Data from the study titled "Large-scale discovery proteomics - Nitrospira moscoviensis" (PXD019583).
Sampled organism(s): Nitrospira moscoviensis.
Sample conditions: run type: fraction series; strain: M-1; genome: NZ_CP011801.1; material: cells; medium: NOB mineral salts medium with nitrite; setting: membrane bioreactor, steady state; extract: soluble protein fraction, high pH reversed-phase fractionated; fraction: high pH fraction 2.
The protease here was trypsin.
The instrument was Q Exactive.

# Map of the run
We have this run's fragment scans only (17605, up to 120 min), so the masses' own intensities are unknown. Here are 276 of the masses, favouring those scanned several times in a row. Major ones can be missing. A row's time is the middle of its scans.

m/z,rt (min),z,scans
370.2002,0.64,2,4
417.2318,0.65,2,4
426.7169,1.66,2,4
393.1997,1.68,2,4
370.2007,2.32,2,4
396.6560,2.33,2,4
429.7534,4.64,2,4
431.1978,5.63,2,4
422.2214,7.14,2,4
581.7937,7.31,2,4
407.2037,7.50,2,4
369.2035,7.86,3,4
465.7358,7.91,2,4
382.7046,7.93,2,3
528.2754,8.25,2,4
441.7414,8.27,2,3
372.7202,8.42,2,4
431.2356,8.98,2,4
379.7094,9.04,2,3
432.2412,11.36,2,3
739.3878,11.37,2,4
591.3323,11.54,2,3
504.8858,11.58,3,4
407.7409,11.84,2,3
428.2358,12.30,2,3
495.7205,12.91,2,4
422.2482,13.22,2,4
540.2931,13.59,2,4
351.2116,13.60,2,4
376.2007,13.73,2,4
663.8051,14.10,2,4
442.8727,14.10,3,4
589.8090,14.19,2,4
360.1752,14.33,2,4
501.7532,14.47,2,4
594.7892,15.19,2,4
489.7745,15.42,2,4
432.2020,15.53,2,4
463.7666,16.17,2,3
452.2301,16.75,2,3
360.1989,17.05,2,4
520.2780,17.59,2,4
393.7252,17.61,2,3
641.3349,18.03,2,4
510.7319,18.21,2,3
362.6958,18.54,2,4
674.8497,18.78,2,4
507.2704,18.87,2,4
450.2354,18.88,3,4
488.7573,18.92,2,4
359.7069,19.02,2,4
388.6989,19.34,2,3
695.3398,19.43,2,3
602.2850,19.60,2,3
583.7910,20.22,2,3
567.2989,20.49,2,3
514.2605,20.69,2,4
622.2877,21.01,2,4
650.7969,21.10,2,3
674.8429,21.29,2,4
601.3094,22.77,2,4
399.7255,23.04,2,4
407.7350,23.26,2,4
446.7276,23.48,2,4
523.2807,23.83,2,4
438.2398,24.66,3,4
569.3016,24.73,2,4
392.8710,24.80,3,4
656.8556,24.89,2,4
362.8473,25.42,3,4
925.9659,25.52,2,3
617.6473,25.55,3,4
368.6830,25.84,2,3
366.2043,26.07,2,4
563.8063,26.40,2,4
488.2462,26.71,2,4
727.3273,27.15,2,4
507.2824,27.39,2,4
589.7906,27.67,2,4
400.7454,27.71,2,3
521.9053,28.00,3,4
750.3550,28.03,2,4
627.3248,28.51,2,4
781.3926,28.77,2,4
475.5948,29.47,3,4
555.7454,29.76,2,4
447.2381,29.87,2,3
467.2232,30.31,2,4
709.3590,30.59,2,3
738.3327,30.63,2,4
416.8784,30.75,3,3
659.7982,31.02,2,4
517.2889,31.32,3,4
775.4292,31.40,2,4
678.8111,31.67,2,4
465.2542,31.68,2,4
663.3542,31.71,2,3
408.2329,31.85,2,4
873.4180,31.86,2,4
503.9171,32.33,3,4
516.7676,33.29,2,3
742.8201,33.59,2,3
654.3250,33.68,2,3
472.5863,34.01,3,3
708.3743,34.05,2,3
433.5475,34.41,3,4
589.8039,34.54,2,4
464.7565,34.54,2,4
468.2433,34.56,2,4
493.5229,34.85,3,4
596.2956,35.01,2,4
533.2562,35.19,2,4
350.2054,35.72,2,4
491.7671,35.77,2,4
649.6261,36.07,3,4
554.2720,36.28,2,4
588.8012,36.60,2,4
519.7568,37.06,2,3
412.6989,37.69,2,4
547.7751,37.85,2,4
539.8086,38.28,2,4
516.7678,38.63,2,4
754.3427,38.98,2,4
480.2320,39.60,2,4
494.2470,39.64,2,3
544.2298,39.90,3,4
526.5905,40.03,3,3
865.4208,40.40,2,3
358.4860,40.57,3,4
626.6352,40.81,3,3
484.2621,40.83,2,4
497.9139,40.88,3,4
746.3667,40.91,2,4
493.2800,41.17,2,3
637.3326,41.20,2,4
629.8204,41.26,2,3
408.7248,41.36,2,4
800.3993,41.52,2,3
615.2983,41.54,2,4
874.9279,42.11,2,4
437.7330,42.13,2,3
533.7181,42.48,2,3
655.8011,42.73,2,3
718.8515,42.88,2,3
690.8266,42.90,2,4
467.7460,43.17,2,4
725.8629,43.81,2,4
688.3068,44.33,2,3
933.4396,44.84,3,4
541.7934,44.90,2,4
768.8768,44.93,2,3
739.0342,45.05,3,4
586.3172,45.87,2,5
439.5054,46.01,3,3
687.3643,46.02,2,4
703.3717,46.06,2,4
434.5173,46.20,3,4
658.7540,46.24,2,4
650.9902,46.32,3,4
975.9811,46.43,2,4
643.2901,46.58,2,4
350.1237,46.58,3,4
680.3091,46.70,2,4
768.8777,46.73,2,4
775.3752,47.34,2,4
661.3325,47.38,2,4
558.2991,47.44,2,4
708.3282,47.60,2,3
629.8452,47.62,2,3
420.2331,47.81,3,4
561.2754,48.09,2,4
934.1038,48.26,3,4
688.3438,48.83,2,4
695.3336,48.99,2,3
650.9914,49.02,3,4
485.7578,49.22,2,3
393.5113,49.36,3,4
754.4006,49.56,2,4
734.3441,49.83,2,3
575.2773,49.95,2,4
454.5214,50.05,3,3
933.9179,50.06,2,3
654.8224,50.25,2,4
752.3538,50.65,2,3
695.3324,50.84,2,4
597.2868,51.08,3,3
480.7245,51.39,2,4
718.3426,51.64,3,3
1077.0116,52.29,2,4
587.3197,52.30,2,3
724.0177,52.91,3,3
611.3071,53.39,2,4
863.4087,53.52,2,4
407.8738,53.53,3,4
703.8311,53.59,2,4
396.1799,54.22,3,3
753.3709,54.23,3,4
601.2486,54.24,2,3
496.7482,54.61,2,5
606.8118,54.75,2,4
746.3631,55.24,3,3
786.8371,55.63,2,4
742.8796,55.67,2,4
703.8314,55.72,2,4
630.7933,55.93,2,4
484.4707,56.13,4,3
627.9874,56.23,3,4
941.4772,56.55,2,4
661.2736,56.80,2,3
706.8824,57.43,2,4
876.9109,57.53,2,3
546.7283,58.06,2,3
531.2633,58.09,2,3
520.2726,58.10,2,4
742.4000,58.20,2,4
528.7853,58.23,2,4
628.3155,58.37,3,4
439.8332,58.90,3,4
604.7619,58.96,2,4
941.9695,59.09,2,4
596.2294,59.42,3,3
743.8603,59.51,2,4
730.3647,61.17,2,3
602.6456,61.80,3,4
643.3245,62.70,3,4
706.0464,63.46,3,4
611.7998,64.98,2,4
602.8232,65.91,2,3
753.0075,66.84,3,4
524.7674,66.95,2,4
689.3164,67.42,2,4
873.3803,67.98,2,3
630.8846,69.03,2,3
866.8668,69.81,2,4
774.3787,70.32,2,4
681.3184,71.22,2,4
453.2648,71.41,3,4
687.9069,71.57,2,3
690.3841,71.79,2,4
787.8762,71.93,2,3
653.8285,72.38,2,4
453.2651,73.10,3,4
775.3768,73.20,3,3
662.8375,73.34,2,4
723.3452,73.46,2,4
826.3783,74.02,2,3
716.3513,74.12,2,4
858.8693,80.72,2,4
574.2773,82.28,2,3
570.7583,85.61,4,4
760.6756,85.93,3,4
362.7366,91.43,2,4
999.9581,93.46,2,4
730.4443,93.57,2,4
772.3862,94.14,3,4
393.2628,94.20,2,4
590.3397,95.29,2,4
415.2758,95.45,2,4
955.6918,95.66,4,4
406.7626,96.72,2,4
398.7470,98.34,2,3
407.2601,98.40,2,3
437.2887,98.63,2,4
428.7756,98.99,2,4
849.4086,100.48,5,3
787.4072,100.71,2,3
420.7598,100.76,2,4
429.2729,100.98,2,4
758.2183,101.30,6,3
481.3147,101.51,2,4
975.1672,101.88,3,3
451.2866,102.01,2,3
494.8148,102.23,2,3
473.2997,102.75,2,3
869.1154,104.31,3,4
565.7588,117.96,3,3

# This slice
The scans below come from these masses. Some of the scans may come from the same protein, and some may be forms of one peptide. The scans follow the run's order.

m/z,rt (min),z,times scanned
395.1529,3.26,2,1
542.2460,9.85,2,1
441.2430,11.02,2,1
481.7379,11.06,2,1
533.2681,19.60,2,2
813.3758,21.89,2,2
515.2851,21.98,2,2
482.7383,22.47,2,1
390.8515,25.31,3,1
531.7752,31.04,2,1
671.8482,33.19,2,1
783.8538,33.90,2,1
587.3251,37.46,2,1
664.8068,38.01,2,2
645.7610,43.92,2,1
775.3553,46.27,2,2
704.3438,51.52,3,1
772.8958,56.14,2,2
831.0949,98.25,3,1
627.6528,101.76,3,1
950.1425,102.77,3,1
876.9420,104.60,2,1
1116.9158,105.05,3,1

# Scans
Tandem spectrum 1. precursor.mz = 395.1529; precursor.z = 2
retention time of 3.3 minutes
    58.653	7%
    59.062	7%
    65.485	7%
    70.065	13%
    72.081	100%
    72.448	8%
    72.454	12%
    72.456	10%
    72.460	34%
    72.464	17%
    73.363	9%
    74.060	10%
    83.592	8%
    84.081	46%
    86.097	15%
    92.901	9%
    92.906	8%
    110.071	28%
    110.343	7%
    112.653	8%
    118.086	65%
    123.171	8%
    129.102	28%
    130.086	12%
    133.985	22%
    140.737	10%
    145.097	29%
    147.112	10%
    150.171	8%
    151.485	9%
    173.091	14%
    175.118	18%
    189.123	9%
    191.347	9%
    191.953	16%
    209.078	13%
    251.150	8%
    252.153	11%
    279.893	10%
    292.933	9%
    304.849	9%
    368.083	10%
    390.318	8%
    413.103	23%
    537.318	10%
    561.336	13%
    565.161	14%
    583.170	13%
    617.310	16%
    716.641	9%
Fragment ions: no assignments
Leading candidate: unassigned

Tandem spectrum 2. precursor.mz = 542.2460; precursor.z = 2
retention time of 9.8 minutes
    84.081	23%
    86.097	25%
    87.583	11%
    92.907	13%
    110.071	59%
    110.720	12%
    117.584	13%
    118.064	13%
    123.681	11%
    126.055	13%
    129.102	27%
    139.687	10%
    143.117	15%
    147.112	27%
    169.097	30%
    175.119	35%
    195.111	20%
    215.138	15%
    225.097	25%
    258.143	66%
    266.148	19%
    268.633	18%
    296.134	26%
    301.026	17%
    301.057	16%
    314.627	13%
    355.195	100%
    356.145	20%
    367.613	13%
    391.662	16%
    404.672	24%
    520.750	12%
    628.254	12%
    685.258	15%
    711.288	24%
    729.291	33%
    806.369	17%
Fragment ions: {"258.14": "y3 +PAA", "355.20": "y4 +P", "225.10": "b2 +SH", "296.13": "b3 +A", "628.25": "b7", "314.63": "b7^2", "729.29": "b8 +T", "711.29": "b8-H2O", "356.15": "b8-H2O^2", "404.67": "b9-H2O^2", "169.10": "internal PA", "195.11": "internal PP", "266.15": "internal PPA", "110.07": "imm(H)"}
Leading candidate: SHAAGGM(+15.99)TPPAA
Estimated confidence: moderate, 75%
From: Uncharacterized protein (NITMOv2_0954, A0A0K2G8V4), if the peptide is right

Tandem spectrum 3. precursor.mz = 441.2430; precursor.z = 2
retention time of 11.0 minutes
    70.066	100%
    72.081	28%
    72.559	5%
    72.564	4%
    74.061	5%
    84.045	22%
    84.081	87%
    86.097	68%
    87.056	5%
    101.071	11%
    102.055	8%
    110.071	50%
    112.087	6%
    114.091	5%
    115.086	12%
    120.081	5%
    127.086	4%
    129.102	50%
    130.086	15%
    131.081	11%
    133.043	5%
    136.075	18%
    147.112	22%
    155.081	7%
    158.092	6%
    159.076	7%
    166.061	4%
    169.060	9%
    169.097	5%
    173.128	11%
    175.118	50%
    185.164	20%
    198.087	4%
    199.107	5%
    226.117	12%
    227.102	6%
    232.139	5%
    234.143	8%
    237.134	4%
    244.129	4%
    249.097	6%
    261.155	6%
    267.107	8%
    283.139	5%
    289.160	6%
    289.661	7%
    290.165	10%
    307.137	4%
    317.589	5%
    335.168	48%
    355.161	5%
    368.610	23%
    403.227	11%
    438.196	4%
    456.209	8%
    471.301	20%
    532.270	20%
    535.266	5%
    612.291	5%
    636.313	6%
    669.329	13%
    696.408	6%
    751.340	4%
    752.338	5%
Fragment ions: {"175.12": "y1 +R", "403.23": "y3 +ID", "532.27": "y4 +E", "669.33": "y5 +H", "335.17": "y5^2", "158.09": "y1-NH3", "185.16": "a2", "72.08": "imm(V)", "84.05": "imm(E-H2O)", "86.10": "imm(L/I)", "102.06": "imm(E)", "110.07": "imm(H)", "112.09": "imm(R-NH3)"}
Leading candidate: LVHEIDR
Estimated confidence: very strong, 98%
From: diguanylate cyclase (NITMOv2_1123, A0A0K2G9L9)

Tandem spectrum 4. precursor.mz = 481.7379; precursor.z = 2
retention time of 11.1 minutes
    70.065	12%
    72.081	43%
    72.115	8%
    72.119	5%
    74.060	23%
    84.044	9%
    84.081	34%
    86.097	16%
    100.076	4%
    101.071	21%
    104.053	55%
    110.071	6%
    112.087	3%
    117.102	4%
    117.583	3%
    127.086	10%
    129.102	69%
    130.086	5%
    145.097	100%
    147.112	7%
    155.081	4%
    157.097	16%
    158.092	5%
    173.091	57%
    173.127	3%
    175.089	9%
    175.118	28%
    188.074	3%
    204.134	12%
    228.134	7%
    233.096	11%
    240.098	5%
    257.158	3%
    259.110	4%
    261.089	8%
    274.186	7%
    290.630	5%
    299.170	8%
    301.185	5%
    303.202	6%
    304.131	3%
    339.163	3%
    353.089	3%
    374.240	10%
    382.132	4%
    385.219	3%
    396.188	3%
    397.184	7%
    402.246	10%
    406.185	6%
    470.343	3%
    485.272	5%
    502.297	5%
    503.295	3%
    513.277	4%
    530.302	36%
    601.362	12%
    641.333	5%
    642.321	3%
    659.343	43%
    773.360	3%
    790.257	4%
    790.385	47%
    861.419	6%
Fragment ions: {"175.12": "y1 +R", "274.19": "y2 +V", "402.25": "y3 +Q", "530.30": "y4 +Q", "659.34": "y5 +E", "790.39": "y6 +M", "861.42": "y7 +A", "173.09": "b2 +TA", "304.13": "b3 +M", "158.09": "y1-NH3", "257.16": "y2-NH3", "385.22": "y3-NH3", "513.28": "y4-NH3", "641.33": "y5-H2O", "642.32": "y5-NH3", "773.36": "y6-NH3", "155.08": "b2-H2O", "74.06": "a1", "145.10": "a2", "228.13": "internal QV", "233.10": "internal ME-CO", "261.09": "internal ME", "72.08": "imm(V)", "84.04": "imm(E-H2O)", "101.07": "imm(Q)", "104.05": "imm(M)", "112.09": "imm(R-NH3)"}
Leading candidate: TAMEQQVR
Estimated confidence: very strong, 99%
From: Uncharacterized protein (NITMOv2_0954, A0A0K2G8V4)

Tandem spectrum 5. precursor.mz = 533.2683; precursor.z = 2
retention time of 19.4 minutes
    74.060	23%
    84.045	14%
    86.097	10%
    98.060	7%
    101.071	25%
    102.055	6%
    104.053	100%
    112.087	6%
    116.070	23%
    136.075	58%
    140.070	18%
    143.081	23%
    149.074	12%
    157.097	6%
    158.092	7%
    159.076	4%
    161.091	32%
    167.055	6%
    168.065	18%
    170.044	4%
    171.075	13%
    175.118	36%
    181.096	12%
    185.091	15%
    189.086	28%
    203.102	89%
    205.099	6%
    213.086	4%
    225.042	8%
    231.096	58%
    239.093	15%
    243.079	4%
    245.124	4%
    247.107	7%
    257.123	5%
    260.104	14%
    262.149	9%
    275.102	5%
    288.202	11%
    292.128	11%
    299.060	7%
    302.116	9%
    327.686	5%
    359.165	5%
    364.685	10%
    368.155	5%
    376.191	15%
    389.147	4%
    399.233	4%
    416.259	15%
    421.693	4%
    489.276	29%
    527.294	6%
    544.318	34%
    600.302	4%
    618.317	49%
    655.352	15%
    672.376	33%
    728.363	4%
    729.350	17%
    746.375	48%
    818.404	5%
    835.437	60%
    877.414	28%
Fragment ions: {"175.12": "y1 +R", "288.20": "y2 +L", "416.26": "y3 +Q", "544.32": "y4 +Q", "672.38": "y5 +Q", "835.44": "y6 +Y", "231.10": "b2 +TE", "158.09": "y1-NH3", "399.23": "y3-NH3", "527.29": "y4-NH3", "655.35": "y5-NH3", "818.40": "y6-NH3", "213.09": "b2-H2O", "74.06": "a1", "203.10": "a2", "84.05": "imm(E-H2O)", "86.10": "imm(L/I)", "101.07": "imm(Q)", "102.06": "imm(E)", "112.09": "imm(R-NH3)", "136.08": "imm(Y)"}
Leading candidate: TEYQQQLR
Estimated confidence: very strong, 99%
From: Uncharacterized protein (NITMOv2_1184, A0A0K2G9I3)
Another precursor seems to contribute: STMQELNSR (2+, m/z 533.25): b2 189.09, y2 262.15, y3 376.19, y4 489.28, y5 618.32, y6 746.38, y7 877.41

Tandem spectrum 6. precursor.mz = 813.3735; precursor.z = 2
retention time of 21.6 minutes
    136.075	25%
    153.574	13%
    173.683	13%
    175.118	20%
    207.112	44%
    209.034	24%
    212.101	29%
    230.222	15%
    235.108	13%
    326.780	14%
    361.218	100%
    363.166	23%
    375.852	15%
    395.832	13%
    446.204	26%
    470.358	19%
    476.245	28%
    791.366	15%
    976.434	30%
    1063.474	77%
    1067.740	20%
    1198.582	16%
Fragment ions: {"175.12": "y1 +R", "361.22": "y3 +SV", "476.25": "y4 +N(+0.98)", "791.37": "y7 +NSN", "976.43": "y9 +GQ", "1063.47": "y10 +S", "235.11": "b2 +AY", "363.17": "b3 +Q", "446.20": "b4-H2O", "207.11": "a2", "136.08": "imm(Y)"}
Leading candidate: AYQTVSGQNSNN(+0.98)SVR
Estimated confidence: strong, 95%
From: Vitamin B12-dependent ribonucleotide reductase (nrdJ, A0A0K2GCN6)

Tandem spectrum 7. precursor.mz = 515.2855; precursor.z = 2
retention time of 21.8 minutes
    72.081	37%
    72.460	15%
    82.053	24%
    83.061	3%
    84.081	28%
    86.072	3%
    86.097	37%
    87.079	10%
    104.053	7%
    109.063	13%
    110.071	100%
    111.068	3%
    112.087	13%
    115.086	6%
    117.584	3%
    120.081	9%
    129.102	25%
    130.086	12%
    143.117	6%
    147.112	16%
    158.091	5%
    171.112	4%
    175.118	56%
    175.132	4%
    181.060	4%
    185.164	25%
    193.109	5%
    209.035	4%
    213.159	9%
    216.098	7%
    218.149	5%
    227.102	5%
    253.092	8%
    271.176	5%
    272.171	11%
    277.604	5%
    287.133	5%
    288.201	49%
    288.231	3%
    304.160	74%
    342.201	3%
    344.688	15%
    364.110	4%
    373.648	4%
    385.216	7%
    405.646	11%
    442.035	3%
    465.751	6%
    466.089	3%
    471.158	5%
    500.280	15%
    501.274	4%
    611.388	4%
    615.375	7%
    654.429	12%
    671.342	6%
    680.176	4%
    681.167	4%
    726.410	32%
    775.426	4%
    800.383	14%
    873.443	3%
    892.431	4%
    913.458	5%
Fragment ions: {"175.12": "y1 +R", "304.16": "y2 +E", "344.69": "y5^2 +LRD", "465.75": "y7^2 +LE", "213.16": "b2 +VL", "342.20": "b3 +E", "611.39": "b5 +LR", "726.41": "b6 +D", "158.09": "y1-NH3", "287.13": "y2-NH3", "671.34": "y5-NH3", "800.38": "y6-NH3", "185.16": "a2", "385.22": "internal LRD", "72.08": "imm(V)", "86.10": "imm(L/I)", "112.09": "imm(R-NH3)"}
Leading candidate: VLELRDER
Estimated confidence: very strong, 98%
From: Anthranilate phosphoribosyltransferase (trpD, A0A0K2G7C8)

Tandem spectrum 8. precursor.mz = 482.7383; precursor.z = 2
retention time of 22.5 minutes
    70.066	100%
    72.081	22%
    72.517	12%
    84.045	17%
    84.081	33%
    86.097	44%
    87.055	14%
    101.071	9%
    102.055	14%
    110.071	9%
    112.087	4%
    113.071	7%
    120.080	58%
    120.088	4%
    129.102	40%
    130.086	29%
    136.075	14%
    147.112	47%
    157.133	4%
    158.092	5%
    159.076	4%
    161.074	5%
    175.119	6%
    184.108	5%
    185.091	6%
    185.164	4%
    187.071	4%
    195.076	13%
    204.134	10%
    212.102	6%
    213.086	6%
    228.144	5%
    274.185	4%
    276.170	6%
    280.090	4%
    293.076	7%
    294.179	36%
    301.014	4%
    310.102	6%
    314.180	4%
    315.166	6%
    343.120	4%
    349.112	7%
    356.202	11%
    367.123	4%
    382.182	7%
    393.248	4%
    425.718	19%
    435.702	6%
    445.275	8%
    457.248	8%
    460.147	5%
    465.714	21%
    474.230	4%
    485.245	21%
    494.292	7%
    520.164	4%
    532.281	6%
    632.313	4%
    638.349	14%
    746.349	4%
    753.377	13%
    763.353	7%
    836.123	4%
Fragment ions: {"147.11": "y1 +K", "294.18": "y2 +F", "393.25": "y3 +V", "494.29": "y4 +T", "638.35": "y6 +GS", "753.38": "y7 +D", "425.72": "y8^2 +P", "212.10": "b2 +NP", "129.10": "y1-H2O", "130.09": "y1-NH3", "276.17": "y2-H2O", "195.08": "b2-NH3", "310.10": "b3-NH3", "367.12": "b4-NH3", "87.06": "a1", "184.11": "a2", "474.23": "precursor-NH3^2", "185.09": "internal PD-CO", "213.09": "internal PD", "70.07": "imm(P)", "72.08": "imm(V)", "84.08": "imm(K-NH3)", "120.08": "imm(F)"}
Leading candidate: NPDGSTVFK
Estimated confidence: very strong, 99%
From: Vitamin B12-dependent ribonucleotide reductase (nrdJ, A0A0K2GCN6)

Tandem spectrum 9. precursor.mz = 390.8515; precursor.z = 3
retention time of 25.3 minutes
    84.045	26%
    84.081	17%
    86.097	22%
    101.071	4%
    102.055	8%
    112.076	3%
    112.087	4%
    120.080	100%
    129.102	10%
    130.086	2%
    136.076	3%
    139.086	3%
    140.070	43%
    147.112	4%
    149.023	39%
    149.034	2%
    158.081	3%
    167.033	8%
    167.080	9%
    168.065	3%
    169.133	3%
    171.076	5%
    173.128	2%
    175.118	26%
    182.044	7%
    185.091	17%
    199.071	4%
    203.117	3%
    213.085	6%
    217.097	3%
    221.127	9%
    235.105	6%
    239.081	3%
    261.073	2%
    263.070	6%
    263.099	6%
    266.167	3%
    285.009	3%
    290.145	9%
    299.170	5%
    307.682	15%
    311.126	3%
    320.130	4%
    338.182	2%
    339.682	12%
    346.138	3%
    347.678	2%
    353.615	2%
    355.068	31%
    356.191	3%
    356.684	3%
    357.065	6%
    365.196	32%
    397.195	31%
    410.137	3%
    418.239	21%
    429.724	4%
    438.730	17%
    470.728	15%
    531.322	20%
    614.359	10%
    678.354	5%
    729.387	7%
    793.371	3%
Fragment ions: {"175.12": "y1 +R", "290.15": "y2 +D", "418.24": "y3 +K", "531.32": "y4 +I", "266.17": "y4^2", "678.35": "y5 +M(+15.99)", "339.68": "y5^2", "397.20": "y6^2 +D", "470.73": "y7^2 +F", "614.36": "y5-CH4SO", "307.68": "y5-CH4SO^2", "729.39": "y6-CH4SO", "365.20": "y6-CH4SO^2", "438.73": "y7-CH4SO^2", "213.09": "b2-H2O", "102.06": "a1", "410.14": "internal FDM(+15.99)", "84.05": "imm(E-H2O)", "84.08": "imm(K-NH3)", "86.10": "imm(L/I)", "112.09": "imm(R-NH3)", "120.08": "imm(F)"}
Leading candidate: ETFDM(+15.99)IKDR
Estimated confidence: very strong, 99%
From: Uncharacterized protein (NITMOv2_0954, A0A0K2G8V4)

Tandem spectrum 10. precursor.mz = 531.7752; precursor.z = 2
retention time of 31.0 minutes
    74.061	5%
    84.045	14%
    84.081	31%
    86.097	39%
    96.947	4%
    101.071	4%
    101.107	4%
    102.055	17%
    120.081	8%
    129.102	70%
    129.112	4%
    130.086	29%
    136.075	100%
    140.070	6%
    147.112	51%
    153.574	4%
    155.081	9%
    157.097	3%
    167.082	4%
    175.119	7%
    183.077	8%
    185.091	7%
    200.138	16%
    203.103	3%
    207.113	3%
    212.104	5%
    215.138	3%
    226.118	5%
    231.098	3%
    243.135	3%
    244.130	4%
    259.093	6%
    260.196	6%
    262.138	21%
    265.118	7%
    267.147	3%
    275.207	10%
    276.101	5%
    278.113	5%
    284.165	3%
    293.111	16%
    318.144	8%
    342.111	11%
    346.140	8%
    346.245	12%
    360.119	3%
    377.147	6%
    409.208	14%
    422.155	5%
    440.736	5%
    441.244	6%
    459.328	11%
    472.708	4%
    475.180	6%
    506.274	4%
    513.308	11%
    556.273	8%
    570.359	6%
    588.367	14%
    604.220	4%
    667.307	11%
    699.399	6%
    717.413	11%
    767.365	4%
Fragment ions: {"147.11": "y1 +K", "275.21": "y2 +K", "346.25": "y3 +A", "459.33": "y4 +I", "588.37": "y5 +E", "717.41": "y6 +E", "440.74": "y7^2 +Y", "183.08": "b2 +(-17.03)-QA", "346.14": "b3 +Y", "475.18": "b4 +E", "604.22": "b5 +E", "129.10": "y1-H2O", "130.09": "y1-NH3", "570.36": "y5-H2O", "699.40": "y6-H2O", "84.05": "a1", "155.08": "a2", "318.14": "a3", "200.14": "internal AK", "215.14": "internal EI-CO", "231.10": "internal EE-CO", "243.14": "internal EI", "259.09": "internal EE", "265.12": "internal YE-CO", "293.11": "internal YE", "422.16": "internal YEE", "84.08": "imm(K-NH3)", "86.10": "imm(L/I)", "101.07": "imm(Q)", "101.11": "imm(K)", "102.06": "imm(E)", "136.08": "imm(Y)"}
Leading candidate: (-17.03)-QAYEEIAKK
Estimated confidence: very strong, 99%
From: DUF1318 domain-containing protein (NITMOv2_1007, A0A0K2G9B1)

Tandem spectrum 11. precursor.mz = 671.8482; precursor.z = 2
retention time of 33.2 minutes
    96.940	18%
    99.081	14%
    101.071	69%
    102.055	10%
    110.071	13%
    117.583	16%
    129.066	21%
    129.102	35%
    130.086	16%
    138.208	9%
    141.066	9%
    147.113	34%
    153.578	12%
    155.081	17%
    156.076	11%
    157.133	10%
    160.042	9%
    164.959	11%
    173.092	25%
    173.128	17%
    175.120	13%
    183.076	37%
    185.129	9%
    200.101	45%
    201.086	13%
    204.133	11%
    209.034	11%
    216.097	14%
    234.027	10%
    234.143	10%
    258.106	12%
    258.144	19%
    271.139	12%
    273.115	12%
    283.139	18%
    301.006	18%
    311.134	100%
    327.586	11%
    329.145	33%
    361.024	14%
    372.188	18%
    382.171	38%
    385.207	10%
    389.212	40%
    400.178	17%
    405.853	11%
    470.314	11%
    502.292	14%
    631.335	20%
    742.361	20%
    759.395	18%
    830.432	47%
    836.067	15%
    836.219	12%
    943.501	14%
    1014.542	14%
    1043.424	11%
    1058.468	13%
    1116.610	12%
Fragment ions: {"147.11": "y1 +K", "389.21": "y3 +NQ", "502.29": "y4 +I", "631.34": "y5 +E", "759.40": "y6 +Q", "830.43": "y7 +A", "943.50": "y8 +L", "1014.54": "y9 +A", "201.09": "b2 +EA", "329.15": "b3 +Q", "400.18": "b4 +A", "129.10": "y1-H2O", "130.09": "y1-NH3", "258.14": "y2-NH3", "372.19": "y3-NH3", "742.36": "y6-NH3", "183.08": "b2-H2O", "311.13": "b3-H2O", "382.17": "b4-H2O", "102.06": "a1", "173.09": "a2", "157.13": "internal AL-CO", "185.13": "internal AL", "200.10": "internal AQ", "258.11": "internal QE", "271.14": "internal AQA", "101.07": "imm(Q)"}
Leading candidate: EAQALAQEINQK
Estimated confidence: very strong, 99%
From: DUF1318 domain-containing protein (NITMOv2_1007, A0A0K2G9B1)

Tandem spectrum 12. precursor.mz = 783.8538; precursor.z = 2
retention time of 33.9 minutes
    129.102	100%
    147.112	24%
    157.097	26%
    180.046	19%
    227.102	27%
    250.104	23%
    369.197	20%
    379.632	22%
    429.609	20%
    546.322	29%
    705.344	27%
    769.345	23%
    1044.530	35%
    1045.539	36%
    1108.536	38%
Fragment ions: {"769.35": "y7", "1108.54": "y10 +PEL", "157.10": "b2 +GV", "1044.53": "y10-CH4SO", "129.10": "a2", "1045.54": "y10-CH4SO 13C"}
Leading candidate: GVEGDPELSASM(+15.99)TTR as its M+1 isotope
Estimated confidence: weak, 60%
From: Anthranilate phosphoribosyltransferase (trpD, A0A0K2G7C8), if the peptide is right

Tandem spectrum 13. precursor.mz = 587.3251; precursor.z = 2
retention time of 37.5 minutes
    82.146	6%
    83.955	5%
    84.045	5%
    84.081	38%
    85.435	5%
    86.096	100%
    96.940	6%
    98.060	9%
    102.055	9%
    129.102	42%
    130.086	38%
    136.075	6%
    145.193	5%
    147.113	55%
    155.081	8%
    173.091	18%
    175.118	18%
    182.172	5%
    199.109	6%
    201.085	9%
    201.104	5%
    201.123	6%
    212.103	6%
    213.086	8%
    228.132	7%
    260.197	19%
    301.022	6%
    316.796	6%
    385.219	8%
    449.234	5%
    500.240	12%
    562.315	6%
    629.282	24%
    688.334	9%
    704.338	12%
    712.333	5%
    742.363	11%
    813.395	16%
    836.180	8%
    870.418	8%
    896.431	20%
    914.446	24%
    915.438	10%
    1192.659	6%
Fragment ions: {"147.11": "y1 +K", "260.20": "y2 +I", "385.22": "b3 +RLD", "500.24": "b4 +D", "629.28": "b5 +E", "742.36": "b6 +I", "813.40": "b7 +A", "914.45": "b8 +T", "129.10": "y1-H2O", "130.09": "y1-NH3", "896.43": "b8-H2O", "155.08": "internal AT-H2O", "173.09": "internal AT", "84.05": "imm(E-H2O)", "84.08": "imm(K-NH3)", "86.10": "imm(L/I)", "102.06": "imm(E)"}
Leading candidate: RLDDEIATIK
Estimated confidence: very strong, 99%
From: HTH HARE-type domain-containing protein (NITMOv2_0042, A0A0K2G697)

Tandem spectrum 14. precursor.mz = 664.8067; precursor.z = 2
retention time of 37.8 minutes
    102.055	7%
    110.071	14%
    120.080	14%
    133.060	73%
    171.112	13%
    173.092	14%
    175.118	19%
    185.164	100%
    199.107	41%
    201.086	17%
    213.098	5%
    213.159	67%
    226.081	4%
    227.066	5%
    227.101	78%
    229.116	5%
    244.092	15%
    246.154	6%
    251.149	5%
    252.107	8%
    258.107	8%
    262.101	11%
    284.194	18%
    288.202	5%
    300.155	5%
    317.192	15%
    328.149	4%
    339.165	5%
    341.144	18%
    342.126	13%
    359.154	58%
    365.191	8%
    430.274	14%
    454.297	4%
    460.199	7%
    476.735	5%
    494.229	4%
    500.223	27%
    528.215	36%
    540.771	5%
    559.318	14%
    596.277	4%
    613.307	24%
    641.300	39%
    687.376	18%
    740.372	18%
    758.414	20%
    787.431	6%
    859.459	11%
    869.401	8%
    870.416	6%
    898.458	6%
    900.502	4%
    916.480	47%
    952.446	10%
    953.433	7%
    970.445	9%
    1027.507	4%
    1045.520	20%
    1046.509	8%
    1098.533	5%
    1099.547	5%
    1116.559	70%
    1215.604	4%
Fragment ions: {"133.06": "y1 +N", "262.10": "y2 +E", "359.15": "y3 +P", "460.20": "y4 +T", "528.22": "b4", "641.30": "b5 +I", "740.37": "b6 +V", "869.40": "b7 +E", "970.45": "b8 +T", "244.09": "y2-H2O", "341.14": "y3-H2O", "342.13": "y3-NH3", "952.45": "b8-H2O", "953.43": "b8-NH3", "500.22": "a4", "613.31": "a5", "328.15": "internal ETP", "365.19": "internal NHI", "494.23": "internal ENHI", "102.06": "imm(E)", "110.07": "imm(H)", "120.08": "imm(F)"}
Leading candidate: FENHIVETPEN
Estimated confidence: very strong, 99%
From: Uncharacterized protein (NITMOv2_1432, A0A0K2GAE9)
Another precursor seems to contribute: IVAEGTAQEIAAR (2+, m/z 664.86): y1 175.12, b2 213.16, y2 246.15, b3 284.19, y3 317.19, y4 430.27, y5 559.32, y6 687.38, y7 758.41, y8 859.46, y9 916.48, y10 1045.52, y11 1116.56

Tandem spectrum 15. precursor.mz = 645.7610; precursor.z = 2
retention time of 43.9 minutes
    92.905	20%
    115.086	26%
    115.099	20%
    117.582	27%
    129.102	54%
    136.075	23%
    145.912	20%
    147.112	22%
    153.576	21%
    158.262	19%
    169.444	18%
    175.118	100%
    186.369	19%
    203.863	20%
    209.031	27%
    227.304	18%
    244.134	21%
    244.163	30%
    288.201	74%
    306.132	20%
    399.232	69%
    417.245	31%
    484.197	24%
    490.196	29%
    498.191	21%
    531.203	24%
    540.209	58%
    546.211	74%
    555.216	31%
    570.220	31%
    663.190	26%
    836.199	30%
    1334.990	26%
Fragment ions: no assignments
Leading candidate: no peptide assigned

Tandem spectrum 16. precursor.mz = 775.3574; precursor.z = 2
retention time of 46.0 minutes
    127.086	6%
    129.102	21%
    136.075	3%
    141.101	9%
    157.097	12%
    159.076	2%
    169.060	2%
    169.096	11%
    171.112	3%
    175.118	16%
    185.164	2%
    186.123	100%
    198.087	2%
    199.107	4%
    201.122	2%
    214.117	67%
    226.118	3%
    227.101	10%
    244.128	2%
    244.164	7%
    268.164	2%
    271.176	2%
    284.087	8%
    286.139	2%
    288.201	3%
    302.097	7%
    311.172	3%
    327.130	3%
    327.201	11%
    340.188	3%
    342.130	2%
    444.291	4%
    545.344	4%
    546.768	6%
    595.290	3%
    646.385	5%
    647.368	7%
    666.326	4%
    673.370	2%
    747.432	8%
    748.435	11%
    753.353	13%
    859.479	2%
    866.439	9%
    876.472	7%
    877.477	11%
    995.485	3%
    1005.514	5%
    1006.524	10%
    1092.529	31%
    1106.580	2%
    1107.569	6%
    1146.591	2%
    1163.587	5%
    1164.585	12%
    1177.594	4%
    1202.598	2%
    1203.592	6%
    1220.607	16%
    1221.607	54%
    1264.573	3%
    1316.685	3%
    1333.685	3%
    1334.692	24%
Fragment ions: {"175.12": "y1 +R", "595.29": "y5", "666.33": "y6 +A", "753.35": "y7 +S", "866.44": "y8 +L", "995.49": "y9 +E", "1092.53": "y10 +P", "546.77": "y10^2", "1264.57": "y12 +GD", "157.10": "b2 +GV", "286.14": "b3 +E", "129.10": "a2", "284.09": "internal EGD-H2O", "302.10": "internal EGD", "340.19": "internal PEL", "342.13": "internal DPE"}
Leading candidate: GVEGDPELSASMTTR
Estimated confidence: very strong, 99%
From: Anthranilate phosphoribosyltransferase (trpD, A0A0K2G7C8)
Another precursor seems to contribute: NVIGGTEETTTGVIR (2+, m/z 773.90): b2 214.12, y2 288.20, b3 327.20, y4 444.29, y6 646.39, y7 747.43, y8 876.47, y9 1005.51, y11 1163.59, y12 1220.61, y13 1333.69

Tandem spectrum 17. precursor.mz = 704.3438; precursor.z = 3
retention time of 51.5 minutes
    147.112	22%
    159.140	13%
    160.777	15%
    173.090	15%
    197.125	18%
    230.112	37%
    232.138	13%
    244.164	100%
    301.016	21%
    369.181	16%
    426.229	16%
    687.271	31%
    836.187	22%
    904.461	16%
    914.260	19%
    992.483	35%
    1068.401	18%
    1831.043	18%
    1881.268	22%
Fragment ions: no assignments
Leading candidate: unknown

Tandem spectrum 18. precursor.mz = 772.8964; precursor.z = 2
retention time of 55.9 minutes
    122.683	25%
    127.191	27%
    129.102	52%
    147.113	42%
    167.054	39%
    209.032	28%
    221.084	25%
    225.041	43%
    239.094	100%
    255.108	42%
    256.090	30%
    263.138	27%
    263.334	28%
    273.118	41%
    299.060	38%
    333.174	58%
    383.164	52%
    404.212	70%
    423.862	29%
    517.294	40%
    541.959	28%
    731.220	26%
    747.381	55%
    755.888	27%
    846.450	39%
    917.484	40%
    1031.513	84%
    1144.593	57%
Fragment ions: {"147.11": "y1 +K", "333.17": "y3 +GE", "404.21": "y4 +A", "517.29": "y5 +L", "747.38": "y7 +ET", "846.45": "y8 +V", "917.48": "y9 +A", "273.12": "b3 +NGT", "129.10": "y1-H2O", "255.11": "b3-H2O", "256.09": "b3-NH3", "383.16": "b4-H2O"}
Leading candidate: NGTQLNAVETLAGEK
Estimated confidence: very strong, 99%
From: DUF1318 domain-containing protein (NITMOv2_1007, A0A0K2G9B1)

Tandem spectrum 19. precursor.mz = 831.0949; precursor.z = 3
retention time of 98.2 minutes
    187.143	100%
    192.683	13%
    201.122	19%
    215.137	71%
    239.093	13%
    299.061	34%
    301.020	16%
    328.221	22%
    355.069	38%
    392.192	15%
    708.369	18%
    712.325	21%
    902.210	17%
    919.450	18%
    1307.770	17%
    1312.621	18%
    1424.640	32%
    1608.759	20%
Fragment ions: {"392.19": "y3 +MNK", "712.33": "y13^2", "215.14": "b2 +TL", "328.22": "b3 +I", "187.14": "a2", "201.12": "internal SL"}
Leading candidate: TLIVEQSLALGGGFWHGGYLMNK
Estimated confidence: weak, 60%
From: Thiamine thiazole synthase (thi4, A0A0K2G8T3), if the peptide is right

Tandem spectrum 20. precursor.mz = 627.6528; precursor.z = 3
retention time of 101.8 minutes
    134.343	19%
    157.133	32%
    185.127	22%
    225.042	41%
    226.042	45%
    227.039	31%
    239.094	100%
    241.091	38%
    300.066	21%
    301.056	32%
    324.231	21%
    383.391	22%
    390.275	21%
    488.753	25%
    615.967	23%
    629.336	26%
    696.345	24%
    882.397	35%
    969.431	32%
Fragment ions: {"696.35": "y6", "882.40": "y8 +GE", "969.43": "y9 +S", "185.13": "b2 +AL", "629.34": "b6", "157.13": "a2"}
Leading candidate: ALAELMLAVSGESVTMMK
Estimated confidence: strong, 90%
From: Uncharacterized protein (NITMOv2_1184, A0A0K2G9I3)

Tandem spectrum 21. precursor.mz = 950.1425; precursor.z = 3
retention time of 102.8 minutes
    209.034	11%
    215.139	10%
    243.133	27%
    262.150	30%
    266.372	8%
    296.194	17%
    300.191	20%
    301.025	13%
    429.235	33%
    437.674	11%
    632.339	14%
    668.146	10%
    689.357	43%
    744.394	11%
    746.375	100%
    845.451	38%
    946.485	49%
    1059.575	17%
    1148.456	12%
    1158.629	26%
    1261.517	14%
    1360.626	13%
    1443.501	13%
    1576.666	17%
Fragment ions: {"262.15": "y2 +SR", "632.34": "y6", "689.36": "y7 +G", "746.38": "y8 +G", "845.45": "y9 +V", "946.49": "y10 +T", "1059.58": "y11 +L", "1158.63": "y12 +V", "300.19": "b3 +SVL", "429.24": "b4 +E", "744.39": "b7 +PAF", "1576.67": "b15", "215.14": "internal LT", "243.13": "internal LE"}
Leading candidate: SVLEPAFGANSDQMEIVLTVGGAVAESR as its M+1 isotope
Estimated confidence: strong, 90%
From: Uncharacterized protein (NITMOv2_1184, A0A0K2G9I3)

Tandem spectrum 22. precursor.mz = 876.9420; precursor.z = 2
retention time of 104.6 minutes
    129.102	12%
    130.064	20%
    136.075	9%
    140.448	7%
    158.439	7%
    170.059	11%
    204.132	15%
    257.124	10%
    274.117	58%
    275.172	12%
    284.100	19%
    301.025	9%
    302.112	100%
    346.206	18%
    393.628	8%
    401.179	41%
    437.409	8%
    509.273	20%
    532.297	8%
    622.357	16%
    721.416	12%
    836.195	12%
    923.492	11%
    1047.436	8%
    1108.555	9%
Fragment ions: {"204.13": "y2 +GK", "275.17": "y3 +A", "346.21": "y4 +A", "509.27": "y5 +Y", "622.36": "y6 +L", "721.42": "y7 +V", "923.49": "y9 +AM", "1108.56": "y11 +NA", "302.11": "b2 +DW", "401.18": "b3 +V", "129.10": "y1-H2O", "284.10": "b2-H2O", "274.12": "a2", "257.12": "internal NAA", "136.08": "imm(Y)"}
Leading candidate: DWVLMNAAMVLYAAGK
Estimated confidence: very strong, 99%
From: Anthranilate phosphoribosyltransferase (trpD, A0A0K2G7C8)

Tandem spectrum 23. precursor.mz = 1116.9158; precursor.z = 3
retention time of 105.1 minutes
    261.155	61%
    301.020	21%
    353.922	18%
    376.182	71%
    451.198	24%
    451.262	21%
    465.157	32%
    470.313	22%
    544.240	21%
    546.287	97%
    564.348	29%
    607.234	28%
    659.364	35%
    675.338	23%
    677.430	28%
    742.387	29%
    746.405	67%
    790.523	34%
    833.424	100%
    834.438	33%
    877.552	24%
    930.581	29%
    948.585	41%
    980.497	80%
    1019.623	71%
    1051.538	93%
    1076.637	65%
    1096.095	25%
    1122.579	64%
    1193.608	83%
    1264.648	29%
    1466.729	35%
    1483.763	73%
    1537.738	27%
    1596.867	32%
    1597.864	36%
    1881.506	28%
Fragment ions: {"261.16": "y3 +GGK", "376.18": "y4 +D", "546.29": "y6 +GL", "659.36": "y7 +L", "746.41": "y8 +S", "833.42": "y9 +S", "980.50": "y10 +F", "1051.54": "y11 +A", "1122.58": "y12 +A", "1193.61": "y13 +A", "1264.65": "y14 +A", "1466.73": "y16 +DS", "1537.74": "y17 +A", "564.35": "b5", "677.43": "b6 +I", "790.52": "b7 +L", "877.55": "b8 +S", "948.59": "b9 +A", "1019.62": "b10 +A", "1076.64": "b11 +G", "1483.76": "b14 +YED", "742.39": "b14^2", "1596.87": "b15 +I", "930.58": "b9-H2O", "451.26": "internal LLHS", "465.16": "internal GYED", "1597.86": "b15 13C"}
Leading candidate: LLLHSILSAAGYEDILTADSAAAAFSSLGLDGGK as its M+1 isotope
Estimated confidence: very strong, 99%
From: diguanylate cyclase (NITMOv2_1123, A0A0K2G9L9)

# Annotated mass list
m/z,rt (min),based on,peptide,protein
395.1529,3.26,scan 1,not assigned,-
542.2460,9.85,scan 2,SHAAGGM(+15.99)TPPAA (uncertain),"Uncharacterized protein (A0A0K2G8V4), if the peptide is right"
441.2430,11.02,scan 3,LVHEIDR,diguanylate cyclase (A0A0K2G9L9)
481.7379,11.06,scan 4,TAMEQQVR,Uncharacterized protein (A0A0K2G8V4)
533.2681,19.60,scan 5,TEYQQQLR,Uncharacterized protein (A0A0K2G9I3)
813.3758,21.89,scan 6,AYQTVSGQNSNN(+0.98)SVR,nrdJ
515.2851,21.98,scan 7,VLELRDER,trpD
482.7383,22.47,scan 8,NPDGSTVFK,nrdJ
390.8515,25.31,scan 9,ETFDM(+15.99)IKDR,Uncharacterized protein (A0A0K2G8V4)
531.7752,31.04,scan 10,(-17.03)-QAYEEIAKK,DUF1318 domain-containing protein (A0A0K2G9B1)
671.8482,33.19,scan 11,EAQALAQEINQK,DUF1318 domain-containing protein (A0A0K2G9B1)
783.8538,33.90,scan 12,GVEGDPELSASM(+15.99)TTR as its M+1 isotope (uncertain),"trpD, if the peptide is right"
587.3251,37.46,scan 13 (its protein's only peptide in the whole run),RLDDEIATIK,HTH HARE-type domain-containing protein (A0A0K2G697) (rests on one peptide)
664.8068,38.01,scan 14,FENHIVETPEN,Uncharacterized protein (A0A0K2GAE9)
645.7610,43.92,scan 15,not assigned,-
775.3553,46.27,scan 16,GVEGDPELSASMTTR,trpD
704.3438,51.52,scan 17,not assigned,-
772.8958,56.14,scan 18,NGTQLNAVETLAGEK,DUF1318 domain-containing protein (A0A0K2G9B1)
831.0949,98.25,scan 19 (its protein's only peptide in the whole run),TLIVEQSLALGGGFWHGGYLMNK (uncertain),"thi4, if the peptide is right (rests on one peptide)"
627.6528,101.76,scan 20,ALAELMLAVSGESVTMMK,Uncharacterized protein (A0A0K2G9I3)
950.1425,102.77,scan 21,SVLEPAFGANSDQMEIVLTVGGAVAESR as its M+1 isotope,Uncharacterized protein (A0A0K2G9I3)
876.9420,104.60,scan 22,DWVLMNAAMVLYAAGK,trpD
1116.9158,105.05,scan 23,LLLHSILSAAGYEDILTADSAAAAFSSLGLDGGK as its M+1 isotope,diguanylate cyclase (A0A0K2G9L9)

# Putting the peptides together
- Scans 3 and 23: 2 peptides of diguanylate cyclase (NITMOv2_1123, A0A0K2G9L9). These scans cover residues 14-47 and 128-134 of its 334 residues.
- Scans 4 and 9: 2 peptides of Uncharacterized protein (NITMOv2_0954, A0A0K2G8V4). These scans cover residues 47-54 and 216-224 of its 229 residues. Scan 2 may belong here too.
- Scans 5, 20 and 21: 3 peptides of Uncharacterized protein (NITMOv2_1184, A0A0K2G9I3). These scans cover residues 6-31 and 91-118 of its 277 residues.
- Scans 6 and 8: 2 peptides of Vitamin B12-dependent ribonucleotide reductase (nrdJ, A0A0K2GCN6). These scans cover residues 29-37 and 374-388 of its 1176 residues.
- Scans 7, 16 and 22: 3 peptides of Anthranilate phosphoribosyltransferase (trpD, A0A0K2G7C8). These scans cover residues 225-247 and 297-312 of its 346 residues. Scan 12 may belong here too.
- Scans 10, 11 and 18: 3 peptides of DUF1318 domain-containing protein (NITMOv2_1007, A0A0K2G9B1). These scans cover residues 53-64 and 67-90 of its 110 residues.